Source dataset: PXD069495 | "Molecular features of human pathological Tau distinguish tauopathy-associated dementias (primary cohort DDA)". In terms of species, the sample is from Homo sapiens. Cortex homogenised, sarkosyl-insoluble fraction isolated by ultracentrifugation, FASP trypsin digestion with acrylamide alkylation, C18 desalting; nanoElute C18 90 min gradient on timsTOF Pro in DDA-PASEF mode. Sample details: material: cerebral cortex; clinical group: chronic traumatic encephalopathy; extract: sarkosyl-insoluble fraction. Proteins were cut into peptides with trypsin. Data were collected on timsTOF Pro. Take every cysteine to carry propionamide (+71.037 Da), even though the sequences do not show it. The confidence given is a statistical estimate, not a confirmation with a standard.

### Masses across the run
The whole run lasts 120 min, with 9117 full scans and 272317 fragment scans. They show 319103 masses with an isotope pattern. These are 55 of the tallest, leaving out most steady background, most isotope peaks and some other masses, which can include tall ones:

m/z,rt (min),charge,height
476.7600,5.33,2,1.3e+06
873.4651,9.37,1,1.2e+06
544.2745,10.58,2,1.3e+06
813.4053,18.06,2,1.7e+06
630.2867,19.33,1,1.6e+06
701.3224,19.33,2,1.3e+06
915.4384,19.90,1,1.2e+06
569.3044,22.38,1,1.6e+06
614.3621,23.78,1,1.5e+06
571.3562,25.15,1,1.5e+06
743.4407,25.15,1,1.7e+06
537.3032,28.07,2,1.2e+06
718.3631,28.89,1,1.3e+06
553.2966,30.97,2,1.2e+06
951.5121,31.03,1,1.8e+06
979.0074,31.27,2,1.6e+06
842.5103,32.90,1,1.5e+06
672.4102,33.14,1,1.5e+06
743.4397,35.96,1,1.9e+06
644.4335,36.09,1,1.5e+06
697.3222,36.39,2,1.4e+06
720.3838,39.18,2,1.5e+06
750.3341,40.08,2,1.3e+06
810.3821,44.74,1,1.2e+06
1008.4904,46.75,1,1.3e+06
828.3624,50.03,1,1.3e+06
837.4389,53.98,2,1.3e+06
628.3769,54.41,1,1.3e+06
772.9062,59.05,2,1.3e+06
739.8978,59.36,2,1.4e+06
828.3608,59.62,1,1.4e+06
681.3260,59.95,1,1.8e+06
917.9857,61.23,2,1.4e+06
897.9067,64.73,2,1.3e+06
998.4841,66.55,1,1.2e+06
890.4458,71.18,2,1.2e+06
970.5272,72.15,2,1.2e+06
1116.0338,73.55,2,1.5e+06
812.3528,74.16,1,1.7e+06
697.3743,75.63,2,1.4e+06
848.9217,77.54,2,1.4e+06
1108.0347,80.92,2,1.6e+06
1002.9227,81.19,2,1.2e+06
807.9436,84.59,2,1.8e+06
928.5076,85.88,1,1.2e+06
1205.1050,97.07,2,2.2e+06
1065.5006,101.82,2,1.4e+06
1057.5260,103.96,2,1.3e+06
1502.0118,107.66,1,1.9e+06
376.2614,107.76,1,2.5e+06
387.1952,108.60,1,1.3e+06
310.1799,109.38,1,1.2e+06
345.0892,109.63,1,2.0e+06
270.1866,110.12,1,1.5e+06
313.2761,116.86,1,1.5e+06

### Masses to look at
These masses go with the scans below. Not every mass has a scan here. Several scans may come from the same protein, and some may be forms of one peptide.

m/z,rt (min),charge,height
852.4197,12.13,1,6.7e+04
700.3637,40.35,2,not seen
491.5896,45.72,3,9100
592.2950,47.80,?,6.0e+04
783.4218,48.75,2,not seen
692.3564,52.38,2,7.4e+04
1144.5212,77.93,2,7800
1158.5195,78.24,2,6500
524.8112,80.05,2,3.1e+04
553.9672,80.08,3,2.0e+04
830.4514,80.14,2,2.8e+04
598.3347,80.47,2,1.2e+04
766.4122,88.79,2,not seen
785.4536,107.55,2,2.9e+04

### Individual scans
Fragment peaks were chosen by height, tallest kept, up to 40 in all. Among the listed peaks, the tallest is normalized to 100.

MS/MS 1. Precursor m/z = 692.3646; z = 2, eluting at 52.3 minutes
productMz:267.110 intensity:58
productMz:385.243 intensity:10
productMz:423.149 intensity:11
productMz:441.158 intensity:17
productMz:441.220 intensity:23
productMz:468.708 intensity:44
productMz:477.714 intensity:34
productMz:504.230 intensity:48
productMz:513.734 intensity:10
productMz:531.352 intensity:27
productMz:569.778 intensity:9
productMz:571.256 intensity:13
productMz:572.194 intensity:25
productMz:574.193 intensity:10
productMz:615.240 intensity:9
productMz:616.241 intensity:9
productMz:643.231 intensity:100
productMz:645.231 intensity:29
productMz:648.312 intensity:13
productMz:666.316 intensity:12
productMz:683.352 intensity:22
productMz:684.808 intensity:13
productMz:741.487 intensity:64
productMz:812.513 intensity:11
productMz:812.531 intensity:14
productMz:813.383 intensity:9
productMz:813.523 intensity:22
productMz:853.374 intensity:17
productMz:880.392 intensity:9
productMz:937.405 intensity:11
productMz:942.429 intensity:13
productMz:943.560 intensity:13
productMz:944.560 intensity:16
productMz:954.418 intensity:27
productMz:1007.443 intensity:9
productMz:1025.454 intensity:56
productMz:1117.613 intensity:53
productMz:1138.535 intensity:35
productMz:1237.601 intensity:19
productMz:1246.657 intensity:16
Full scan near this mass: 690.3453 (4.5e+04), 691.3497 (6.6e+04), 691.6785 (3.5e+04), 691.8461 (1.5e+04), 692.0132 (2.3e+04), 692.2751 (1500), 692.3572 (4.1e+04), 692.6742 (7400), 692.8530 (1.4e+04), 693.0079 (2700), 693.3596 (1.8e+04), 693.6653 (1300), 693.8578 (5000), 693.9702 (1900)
Assigned peaks:
m/z 531.352: y5
m/z 741.487: y7 +PL
m/z 812.531: y8 +A
m/z 943.560: y9 +M
m/z 1117.613: y10 +C
m/z 1246.657: y11 +E
m/z 267.110: b2 +HE
m/z 441.158: b3 +C
m/z 572.194: b4 +M
m/z 643.231: b5 +A
m/z 853.374: b7 +PL
m/z 954.418: b8 +T
m/z 477.714: b8^2
m/z 1025.454: b9 +A
m/z 1138.535: b10 +L
m/z 569.778: b10^2
m/z 1237.601: b11 +V
m/z 423.149: b3-H2O
m/z 468.708: b8-H2O^2
m/z 1007.443: b9-H2O
m/z 504.230: b9-H2O^2
m/z 615.240: a5
m/z 683.352: p-H2O^2
m/z 385.243: int(TALV)
First choice: HECMAPLTALVK
Est. probability: 0.99
Protein: DNA-dependent protein kinase catalytic subunit (PRKDC, P78527)

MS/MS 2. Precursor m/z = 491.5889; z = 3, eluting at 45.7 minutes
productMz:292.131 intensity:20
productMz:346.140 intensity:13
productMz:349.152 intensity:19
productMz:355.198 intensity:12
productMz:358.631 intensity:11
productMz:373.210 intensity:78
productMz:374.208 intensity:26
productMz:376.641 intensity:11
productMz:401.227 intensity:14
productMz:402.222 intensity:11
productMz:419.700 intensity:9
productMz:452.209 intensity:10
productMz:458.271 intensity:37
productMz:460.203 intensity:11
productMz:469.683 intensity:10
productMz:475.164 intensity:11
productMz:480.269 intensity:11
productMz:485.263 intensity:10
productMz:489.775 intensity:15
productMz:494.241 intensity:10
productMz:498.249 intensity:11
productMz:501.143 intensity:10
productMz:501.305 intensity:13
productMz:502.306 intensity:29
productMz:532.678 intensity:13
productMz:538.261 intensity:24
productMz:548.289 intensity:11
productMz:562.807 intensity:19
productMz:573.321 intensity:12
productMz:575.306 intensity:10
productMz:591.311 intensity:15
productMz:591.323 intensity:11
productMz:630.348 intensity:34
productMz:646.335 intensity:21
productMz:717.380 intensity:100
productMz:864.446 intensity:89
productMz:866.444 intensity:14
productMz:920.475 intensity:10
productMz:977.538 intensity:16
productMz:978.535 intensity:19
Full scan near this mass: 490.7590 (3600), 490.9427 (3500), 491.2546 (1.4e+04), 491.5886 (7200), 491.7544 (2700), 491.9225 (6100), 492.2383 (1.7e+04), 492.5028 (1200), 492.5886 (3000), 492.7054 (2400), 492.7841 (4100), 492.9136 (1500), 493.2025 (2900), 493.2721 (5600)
Assigned peaks:
m/z 373.210: y3 +PEK
m/z 501.305: y4 +K
m/z 630.348: y5 +E
m/z 717.380: y6 +S
m/z 864.446: y7 +F
m/z 977.538: y8 +L
m/z 562.807: y9^2 +F
m/z 591.311: y10^2 +G
m/z 292.131: b2 +YQ
m/z 349.152: b3 +G
m/z 355.198: y3-H2O
m/z 480.269: y8-H2O^2
m/z 646.335: y11-H2O^2
m/z 978.535: y8 iso1
First choice: YQGFLFSEKPEK
Est. probability: 0.99
Protein: DNA-dependent protein kinase catalytic subunit (PRKDC, P78527)

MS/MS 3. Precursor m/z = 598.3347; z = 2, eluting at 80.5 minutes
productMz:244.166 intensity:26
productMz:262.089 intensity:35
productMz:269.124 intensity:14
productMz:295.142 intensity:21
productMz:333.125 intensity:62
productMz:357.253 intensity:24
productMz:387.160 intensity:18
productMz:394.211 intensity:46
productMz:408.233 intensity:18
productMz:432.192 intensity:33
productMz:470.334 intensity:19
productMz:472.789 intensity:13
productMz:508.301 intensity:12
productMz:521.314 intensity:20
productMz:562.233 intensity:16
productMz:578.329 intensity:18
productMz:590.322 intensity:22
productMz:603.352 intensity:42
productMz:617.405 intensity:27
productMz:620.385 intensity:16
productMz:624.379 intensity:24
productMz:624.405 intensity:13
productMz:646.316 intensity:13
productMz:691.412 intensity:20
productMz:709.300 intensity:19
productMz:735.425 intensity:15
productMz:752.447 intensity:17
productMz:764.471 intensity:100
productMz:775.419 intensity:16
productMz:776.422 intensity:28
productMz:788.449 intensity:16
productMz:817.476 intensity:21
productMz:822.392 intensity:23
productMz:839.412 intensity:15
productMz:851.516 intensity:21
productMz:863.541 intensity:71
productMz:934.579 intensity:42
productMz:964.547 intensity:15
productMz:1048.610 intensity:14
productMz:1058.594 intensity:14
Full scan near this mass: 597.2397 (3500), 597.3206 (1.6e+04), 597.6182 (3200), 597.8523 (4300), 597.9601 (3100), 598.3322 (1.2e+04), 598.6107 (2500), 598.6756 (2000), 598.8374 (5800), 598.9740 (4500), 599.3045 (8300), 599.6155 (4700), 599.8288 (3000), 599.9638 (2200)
Assigned peaks:
m/z 244.166: y2 +PK
m/z 357.253: y3 +L
m/z 470.334: y4 +L
m/z 617.405: y5 +F
m/z 764.471: y6 +F
m/z 863.541: y7 +V
m/z 934.579: y8 +A
m/z 1048.610: y9 +N
m/z 262.089: b2 +M[Oxidation]N
m/z 333.125: b3 +A
m/z 432.192: b4 +V
m/z 839.412: b7 +FFL
m/z 269.124: b3-CH4SO
m/z 562.233: b5-NH3
m/z 709.300: b6-NH3
m/z 775.419: b7-CH4SO
m/z 822.392: b7-NH3
m/z 394.211: int(VFF)
m/z 408.233: int(FFL)
m/z 521.314: int(FFLL)
First choice: M[Oxidation]NAVFFLLPK
Est. probability: 0.99
Protein: DNA-dependent protein kinase catalytic subunit (PRKDC, P78527)

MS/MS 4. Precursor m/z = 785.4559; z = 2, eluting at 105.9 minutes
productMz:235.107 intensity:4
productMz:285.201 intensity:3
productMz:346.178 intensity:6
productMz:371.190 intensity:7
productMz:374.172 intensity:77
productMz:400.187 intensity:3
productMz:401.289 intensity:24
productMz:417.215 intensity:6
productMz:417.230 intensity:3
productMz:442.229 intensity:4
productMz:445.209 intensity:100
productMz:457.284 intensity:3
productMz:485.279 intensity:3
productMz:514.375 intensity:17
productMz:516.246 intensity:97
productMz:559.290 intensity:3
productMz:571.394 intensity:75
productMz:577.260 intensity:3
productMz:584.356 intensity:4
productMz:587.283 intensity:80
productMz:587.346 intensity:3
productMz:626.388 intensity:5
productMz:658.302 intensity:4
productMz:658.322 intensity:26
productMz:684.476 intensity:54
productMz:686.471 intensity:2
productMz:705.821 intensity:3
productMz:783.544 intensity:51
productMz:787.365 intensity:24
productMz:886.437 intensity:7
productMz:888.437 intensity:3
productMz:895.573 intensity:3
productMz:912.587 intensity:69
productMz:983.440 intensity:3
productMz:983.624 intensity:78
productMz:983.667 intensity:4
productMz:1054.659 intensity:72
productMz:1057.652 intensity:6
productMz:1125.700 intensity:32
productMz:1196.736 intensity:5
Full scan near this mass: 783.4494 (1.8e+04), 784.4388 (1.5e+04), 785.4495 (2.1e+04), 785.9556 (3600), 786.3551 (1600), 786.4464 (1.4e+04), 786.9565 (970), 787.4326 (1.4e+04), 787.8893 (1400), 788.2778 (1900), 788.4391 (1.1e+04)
Assigned peaks:
m/z 401.289: y3 +ILR
m/z 514.375: y4 +L
m/z 571.394: y5 +G
m/z 684.476: y6 +L
m/z 783.544: y7 +V
m/z 912.587: y8 +E
m/z 983.624: y9 +A
m/z 1054.659: y10 +A
m/z 1125.700: y11 +A
m/z 1196.736: y12 +A
m/z 374.172: b3 +[Glu->pyro-Glu]-EVY
m/z 445.209: b4 +A
m/z 516.246: b5 +A
m/z 587.283: b6 +A
m/z 658.322: b7 +A
m/z 787.365: b8 +E
m/z 886.437: b9 +V
m/z 895.573: y8-NH3
m/z 346.178: a3
m/z 417.215: a4
m/z 559.290: a6
m/z 235.107: int(YA)
m/z 371.190: int(AAEV)
First choice: [Glu->pyro-Glu]-EVYAAAAEVLGLILR
Est. probability: 0.75
Protein: DNA-dependent protein kinase catalytic subunit (PRKDC, P78527), if the peptide is right

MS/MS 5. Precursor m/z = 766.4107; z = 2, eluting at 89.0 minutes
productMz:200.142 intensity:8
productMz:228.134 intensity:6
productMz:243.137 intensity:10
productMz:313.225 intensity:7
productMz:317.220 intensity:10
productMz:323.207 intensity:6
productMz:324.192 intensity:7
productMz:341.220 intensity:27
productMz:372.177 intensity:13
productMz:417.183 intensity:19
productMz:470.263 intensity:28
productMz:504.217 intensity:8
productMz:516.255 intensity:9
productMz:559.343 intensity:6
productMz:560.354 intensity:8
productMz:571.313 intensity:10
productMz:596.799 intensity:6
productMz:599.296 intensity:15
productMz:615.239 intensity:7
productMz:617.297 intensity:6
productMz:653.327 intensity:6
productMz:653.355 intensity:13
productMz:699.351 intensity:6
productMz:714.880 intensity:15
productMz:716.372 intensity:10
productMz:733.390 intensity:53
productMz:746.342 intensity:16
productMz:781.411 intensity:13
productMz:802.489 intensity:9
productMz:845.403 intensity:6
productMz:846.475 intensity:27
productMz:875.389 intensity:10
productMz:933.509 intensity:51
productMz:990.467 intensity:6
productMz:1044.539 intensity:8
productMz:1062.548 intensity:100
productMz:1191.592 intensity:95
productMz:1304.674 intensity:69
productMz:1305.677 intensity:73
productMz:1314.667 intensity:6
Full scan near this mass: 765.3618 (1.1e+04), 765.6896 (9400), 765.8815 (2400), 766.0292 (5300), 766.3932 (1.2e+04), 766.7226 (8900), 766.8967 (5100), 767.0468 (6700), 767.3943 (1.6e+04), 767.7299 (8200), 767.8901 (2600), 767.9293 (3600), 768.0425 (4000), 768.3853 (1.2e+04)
Assigned peaks:
m/z 317.220: y3 +VAK
m/z 559.343: y5 +EL
m/z 733.390: y6 +C
m/z 846.475: y7 +L
m/z 933.509: y8 +S
m/z 1062.548: y9 +E
m/z 1191.592: y10 +E
m/z 1304.674: y11 +L
m/z 228.134: b2 +NI
m/z 341.220: b3 +L
m/z 470.263: b4 +E
m/z 599.296: b5 +E
m/z 1314.667: b11
m/z 716.372: y6-NH3
m/z 1044.539: y9-H2O
m/z 323.207: b3-H2O
m/z 324.192: b3-NH3
m/z 781.411: b7-H2O
m/z 200.142: a2
m/z 313.225: a3
m/z 372.177: int(LEE)
m/z 417.183: int(LCE)
m/z 1305.677: y11 iso1
First choice: NILEESLCELVAK
Est. probability: 0.99
Protein: DNA-dependent protein kinase catalytic subunit (PRKDC, P78527)

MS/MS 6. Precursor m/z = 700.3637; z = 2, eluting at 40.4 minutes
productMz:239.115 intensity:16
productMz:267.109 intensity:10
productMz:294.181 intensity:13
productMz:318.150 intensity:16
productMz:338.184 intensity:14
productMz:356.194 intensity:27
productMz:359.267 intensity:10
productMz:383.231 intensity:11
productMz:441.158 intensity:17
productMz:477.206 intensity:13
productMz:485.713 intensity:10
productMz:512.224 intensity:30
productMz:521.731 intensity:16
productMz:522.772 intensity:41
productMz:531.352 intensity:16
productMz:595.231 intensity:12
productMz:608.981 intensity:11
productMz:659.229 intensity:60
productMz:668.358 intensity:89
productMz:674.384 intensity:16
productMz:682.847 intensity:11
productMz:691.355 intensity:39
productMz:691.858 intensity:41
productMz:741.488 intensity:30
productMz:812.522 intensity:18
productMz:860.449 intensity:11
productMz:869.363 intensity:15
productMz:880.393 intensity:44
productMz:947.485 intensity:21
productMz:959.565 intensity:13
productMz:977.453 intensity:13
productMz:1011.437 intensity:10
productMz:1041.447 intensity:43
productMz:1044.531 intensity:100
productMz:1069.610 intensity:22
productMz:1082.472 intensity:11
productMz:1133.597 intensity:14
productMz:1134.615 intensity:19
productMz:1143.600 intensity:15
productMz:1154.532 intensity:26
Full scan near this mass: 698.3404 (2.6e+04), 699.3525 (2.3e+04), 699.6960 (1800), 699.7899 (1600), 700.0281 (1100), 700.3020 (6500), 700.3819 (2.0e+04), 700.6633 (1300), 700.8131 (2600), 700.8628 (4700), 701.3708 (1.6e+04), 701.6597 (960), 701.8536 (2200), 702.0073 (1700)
Relative to scan 1, this peptide measures about 16.00 Da heavier. The peaks in common include scan 1's b2, b3, y5, y7 and y8. Moved by the same mass, divided by the ion's charge: that scan's b5 to 659.229, b7 to 869.363, b8^2 to 485.713, b9 to 1041.447, b10 to 1154.532.
Assigned peaks:
m/z 359.267: y3 +LVK
m/z 531.352: y5 +TA
m/z 741.488: y7 +PL
m/z 812.522: y8 +A
m/z 959.565: y9 +M[Oxidation]
m/z 1133.597: y10 +C
m/z 267.109: b2 +HE
m/z 441.158: b3 +C
m/z 659.229: b5 +M[Oxidation]A
m/z 869.363: b7 +PL
m/z 485.713: b8^2 +T
m/z 1041.447: b9 +A
m/z 1154.532: b10 +L
m/z 1069.610: y10-CH4SO
m/z 595.231: b5-CH4SO
m/z 977.453: b9-CH4SO
m/z 512.224: b9-H2O^2
m/z 239.115: a2
m/z 668.358: p-CH4SO^2
m/z 691.355: p-H2O^2
m/z 383.231: int(APLT)
m/z 691.858: p-H2O^2 iso1
First choice: HECM[Oxidation]APLTALVK
Est. probability: 0.99
Protein: DNA-dependent protein kinase catalytic subunit (PRKDC, P78527)

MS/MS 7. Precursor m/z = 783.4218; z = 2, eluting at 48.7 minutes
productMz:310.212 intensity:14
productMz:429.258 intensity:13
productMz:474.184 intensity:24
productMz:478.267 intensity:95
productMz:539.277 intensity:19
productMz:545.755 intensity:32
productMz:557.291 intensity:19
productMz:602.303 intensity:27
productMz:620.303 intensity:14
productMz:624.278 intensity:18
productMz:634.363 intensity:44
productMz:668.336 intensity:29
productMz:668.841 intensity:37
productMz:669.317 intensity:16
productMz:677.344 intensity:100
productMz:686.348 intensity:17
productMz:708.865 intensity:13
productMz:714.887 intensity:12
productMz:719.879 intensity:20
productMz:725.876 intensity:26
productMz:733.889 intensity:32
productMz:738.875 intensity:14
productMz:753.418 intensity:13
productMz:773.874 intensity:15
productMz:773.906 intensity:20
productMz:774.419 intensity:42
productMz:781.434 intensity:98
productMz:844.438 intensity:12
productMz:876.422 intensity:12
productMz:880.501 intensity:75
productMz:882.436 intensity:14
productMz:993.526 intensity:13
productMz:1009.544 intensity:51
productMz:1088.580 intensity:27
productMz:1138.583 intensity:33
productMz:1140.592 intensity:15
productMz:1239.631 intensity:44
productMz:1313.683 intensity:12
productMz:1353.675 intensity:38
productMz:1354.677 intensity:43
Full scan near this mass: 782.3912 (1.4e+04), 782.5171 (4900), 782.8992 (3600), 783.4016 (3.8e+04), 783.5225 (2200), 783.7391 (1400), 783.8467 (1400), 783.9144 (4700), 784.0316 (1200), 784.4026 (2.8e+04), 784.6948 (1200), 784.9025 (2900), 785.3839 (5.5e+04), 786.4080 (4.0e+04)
Assigned peaks:
m/z 478.267: y4
m/z 634.363: y5 +R
m/z 781.434: y6 +F
m/z 880.501: y7 +V
m/z 1009.544: y8 +E
m/z 1138.583: y9 +E
m/z 1239.631: y10 +T
m/z 1353.675: y11 +N
m/z 677.344: y11^2
m/z 733.889: y12^2 +I
m/z 557.291: b5
m/z 1088.580: b9
m/z 668.841: y11-NH3^2
m/z 539.277: b5-H2O
m/z 668.336: b6-H2O
m/z 669.317: b6-NH3
m/z 774.419: p-H2O^2
m/z 474.184: int(NTEE)
m/z 1354.677: y11 iso1
First choice: VINTEEVFRPYAK
Est. probability: 0.99
Protein: DNA-dependent protein kinase catalytic subunit (PRKDC, P78527)

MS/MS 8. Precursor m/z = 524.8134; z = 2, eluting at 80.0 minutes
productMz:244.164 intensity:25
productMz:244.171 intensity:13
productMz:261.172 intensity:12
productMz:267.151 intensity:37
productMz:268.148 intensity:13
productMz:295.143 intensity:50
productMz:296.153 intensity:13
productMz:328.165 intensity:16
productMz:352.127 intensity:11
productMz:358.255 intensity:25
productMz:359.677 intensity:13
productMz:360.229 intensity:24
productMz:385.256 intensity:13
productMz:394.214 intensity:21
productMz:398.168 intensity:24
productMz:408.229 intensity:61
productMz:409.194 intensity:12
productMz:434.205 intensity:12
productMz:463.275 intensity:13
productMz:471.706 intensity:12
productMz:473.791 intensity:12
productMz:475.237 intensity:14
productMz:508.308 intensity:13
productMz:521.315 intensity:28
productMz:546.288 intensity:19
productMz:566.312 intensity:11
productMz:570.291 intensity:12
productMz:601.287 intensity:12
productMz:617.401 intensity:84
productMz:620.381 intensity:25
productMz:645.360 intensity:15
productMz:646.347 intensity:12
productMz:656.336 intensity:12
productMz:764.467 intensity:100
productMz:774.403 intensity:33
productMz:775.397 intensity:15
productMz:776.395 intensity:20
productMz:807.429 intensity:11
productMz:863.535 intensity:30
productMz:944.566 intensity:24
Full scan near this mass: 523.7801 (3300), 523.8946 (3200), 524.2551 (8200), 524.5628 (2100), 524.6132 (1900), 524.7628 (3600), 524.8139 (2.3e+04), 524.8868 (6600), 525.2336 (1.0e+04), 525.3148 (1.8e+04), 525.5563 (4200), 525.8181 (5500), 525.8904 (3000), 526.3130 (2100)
Compared with scan 3, the neutral mass is about 147.04 Da lighter. Shared peaks include scan 3's y2, y5, y6 and y7.
Assigned peaks:
m/z 244.164: y2 +PK
m/z 617.401: y5 +FLL
m/z 764.467: y6 +F
m/z 863.535: y7 +V
m/z 394.214: int(VFF)
m/z 408.229: int(FFL)
m/z 521.315: int(FFLL)
First choice: NAVFFLLPK
Est. probability: 0.98
Protein: DNA-dependent protein kinase catalytic subunit (PRKDC, P78527)

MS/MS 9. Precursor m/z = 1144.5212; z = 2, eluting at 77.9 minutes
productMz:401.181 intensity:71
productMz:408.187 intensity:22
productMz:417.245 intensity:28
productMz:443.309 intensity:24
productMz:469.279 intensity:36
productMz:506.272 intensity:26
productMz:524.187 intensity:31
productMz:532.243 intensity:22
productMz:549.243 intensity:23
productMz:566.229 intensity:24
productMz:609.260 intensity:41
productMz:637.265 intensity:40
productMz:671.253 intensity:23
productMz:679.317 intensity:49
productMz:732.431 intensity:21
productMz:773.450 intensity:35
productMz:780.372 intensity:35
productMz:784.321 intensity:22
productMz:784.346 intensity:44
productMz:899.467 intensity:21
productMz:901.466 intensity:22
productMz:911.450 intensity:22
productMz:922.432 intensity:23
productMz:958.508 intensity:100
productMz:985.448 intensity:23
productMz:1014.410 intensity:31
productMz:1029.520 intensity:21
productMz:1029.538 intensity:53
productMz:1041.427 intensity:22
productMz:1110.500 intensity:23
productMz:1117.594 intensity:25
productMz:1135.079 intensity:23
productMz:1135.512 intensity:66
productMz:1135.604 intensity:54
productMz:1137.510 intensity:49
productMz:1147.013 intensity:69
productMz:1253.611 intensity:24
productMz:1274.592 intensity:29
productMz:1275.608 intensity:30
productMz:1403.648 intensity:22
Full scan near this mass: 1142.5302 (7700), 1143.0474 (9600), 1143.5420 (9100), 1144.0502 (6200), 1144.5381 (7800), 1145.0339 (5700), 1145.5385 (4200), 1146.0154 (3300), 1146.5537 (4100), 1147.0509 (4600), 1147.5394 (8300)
Assigned peaks:
m/z 417.245: y3 +LER
m/z 901.466: y7
m/z 958.508: y8 +G
m/z 1029.538: y9 +A
m/z 1274.592: y11 +NM
m/z 1403.648: y12 +E
m/z 566.229: b4
m/z 637.265: b5 +A
m/z 784.321: b6 +F
m/z 1014.410: b8 +TE
m/z 506.272: y9-H2O^2
m/z 1135.512: p-H2O^2
First choice: LCYDAFTENMAGENQLLER
Est. probability: 0.99
Protein: DNA-dependent protein kinase catalytic subunit (PRKDC, P78527)

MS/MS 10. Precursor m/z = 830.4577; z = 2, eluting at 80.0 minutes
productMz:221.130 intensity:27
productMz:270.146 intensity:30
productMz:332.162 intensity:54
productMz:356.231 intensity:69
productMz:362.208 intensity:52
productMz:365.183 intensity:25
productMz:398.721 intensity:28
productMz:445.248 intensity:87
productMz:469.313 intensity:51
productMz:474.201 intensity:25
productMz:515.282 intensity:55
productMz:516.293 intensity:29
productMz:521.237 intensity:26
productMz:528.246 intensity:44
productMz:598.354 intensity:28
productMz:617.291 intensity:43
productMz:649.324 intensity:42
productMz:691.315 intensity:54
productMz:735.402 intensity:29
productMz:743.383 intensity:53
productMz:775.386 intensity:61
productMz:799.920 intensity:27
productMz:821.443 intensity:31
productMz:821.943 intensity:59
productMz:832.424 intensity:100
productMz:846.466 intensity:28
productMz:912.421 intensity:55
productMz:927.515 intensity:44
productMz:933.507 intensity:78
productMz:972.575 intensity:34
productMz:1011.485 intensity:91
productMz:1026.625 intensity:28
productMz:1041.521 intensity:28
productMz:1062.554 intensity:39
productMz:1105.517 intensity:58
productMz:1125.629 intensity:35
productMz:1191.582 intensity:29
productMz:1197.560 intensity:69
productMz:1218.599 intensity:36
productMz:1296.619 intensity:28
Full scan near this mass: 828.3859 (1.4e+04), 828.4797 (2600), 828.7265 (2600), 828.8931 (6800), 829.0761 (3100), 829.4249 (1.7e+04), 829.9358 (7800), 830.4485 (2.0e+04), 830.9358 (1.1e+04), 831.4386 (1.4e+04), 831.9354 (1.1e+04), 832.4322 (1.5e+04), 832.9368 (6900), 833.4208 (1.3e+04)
Relative to scan 5, the neutral mass is about 128.09 Da heavier. Shared peaks include scan 5's y7, y8, y9 and y10. Shifted by that mass: that scan's b2 to 356.231 (b3 here), b3 to 469.313 (b4 here), b4 to 598.354 (b5 here).
Assigned peaks:
m/z 846.466: y7
m/z 933.507: y8 +S
m/z 1062.554: y9 +E
m/z 1191.582: y10 +E
m/z 356.231: b3 +KNI
m/z 469.313: b4 +L
m/z 598.354: b5 +E
m/z 927.515: b8 +ESL
m/z 398.721: b7-H2O^2
m/z 821.443: p-H2O^2
m/z 821.943: p-NH3^2
First choice: KNILEESLCELVAK
Est. probability: 0.90
Protein: DNA-dependent protein kinase catalytic subunit (PRKDC, P78527)
Further peaks fit a co-eluting peptide: TFLVWVNEEDHLR (2+), giving b3 362.208, y7 912.421, y8 1011.485, y9 1197.560

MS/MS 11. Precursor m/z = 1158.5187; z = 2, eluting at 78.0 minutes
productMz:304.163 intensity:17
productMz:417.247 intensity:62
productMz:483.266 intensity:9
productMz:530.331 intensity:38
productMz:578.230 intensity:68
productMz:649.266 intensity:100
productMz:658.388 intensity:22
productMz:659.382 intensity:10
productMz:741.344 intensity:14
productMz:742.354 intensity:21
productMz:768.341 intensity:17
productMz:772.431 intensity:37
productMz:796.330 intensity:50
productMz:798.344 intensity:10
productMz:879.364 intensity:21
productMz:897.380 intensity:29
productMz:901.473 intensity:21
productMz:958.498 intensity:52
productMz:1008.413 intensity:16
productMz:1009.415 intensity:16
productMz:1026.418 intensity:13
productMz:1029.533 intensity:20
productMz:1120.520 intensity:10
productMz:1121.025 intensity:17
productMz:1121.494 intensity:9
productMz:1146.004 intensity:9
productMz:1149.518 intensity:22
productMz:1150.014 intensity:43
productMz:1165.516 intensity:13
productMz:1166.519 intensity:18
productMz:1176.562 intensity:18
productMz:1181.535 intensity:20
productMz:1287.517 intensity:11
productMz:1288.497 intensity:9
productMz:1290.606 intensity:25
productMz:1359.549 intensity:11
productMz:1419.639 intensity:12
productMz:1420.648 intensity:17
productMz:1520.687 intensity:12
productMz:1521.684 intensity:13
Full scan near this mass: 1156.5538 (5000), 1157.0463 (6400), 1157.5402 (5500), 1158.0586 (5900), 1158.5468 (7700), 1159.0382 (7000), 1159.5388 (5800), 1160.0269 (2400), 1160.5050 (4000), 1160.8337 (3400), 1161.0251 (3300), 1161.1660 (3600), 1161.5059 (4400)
Assigned peaks:
m/z 304.163: y2 +ER
m/z 417.247: y3 +L
m/z 530.331: y4 +L
m/z 658.388: y5 +Q
m/z 772.431: y6 +N
m/z 901.473: y7 +E
m/z 958.498: y8 +G
m/z 1029.533: y9 +A
m/z 1287.517: b10
m/z 1149.518: p-H2O^2
m/z 1150.014: p-NH3^2
First choice: [Formyl]-LCYDAFTENMAGENQLLER
Est. probability: 0.25
Protein: DNA-dependent protein kinase catalytic subunit (PRKDC, P78527), if the peptide is right

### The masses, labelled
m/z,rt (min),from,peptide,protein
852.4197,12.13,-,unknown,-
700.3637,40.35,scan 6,HECM[Oxidation]APLTALVK,PRKDC
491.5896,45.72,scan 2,YQGFLFSEKPEK,PRKDC
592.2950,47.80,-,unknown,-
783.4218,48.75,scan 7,VINTEEVFRPYAK,PRKDC
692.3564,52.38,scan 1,HECMAPLTALVK,PRKDC
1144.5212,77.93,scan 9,LCYDAFTENMAGENQLLER,PRKDC
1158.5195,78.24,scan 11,[Formyl]-LCYDAFTENMAGENQLLER (only a guess),"PRKDC, if the peptide is right"
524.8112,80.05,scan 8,NAVFFLLPK,PRKDC
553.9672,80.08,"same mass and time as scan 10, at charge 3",KNILEESLCELVAK,PRKDC
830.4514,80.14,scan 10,KNILEESLCELVAK,PRKDC
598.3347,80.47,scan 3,M[Oxidation]NAVFFLLPK,PRKDC
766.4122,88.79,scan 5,NILEESLCELVAK,PRKDC
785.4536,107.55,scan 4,[Glu->pyro-Glu]-EVYAAAAEVLGLILR (uncertain),"PRKDC, if the peptide is right"

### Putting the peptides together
- Scans 1, 2, 3, 5, 6, 7, 8, 9 and 10: 8 peptides of DNA-dependent protein kinase catalytic subunit (PRKDC, P78527). These scans cover residues 1918-1936, 1962-1973, 2091-2102, 2150-2162, 2334-2347 and 2379-2388 of its 4128 residues. Scans 4 and 11 may belong here too.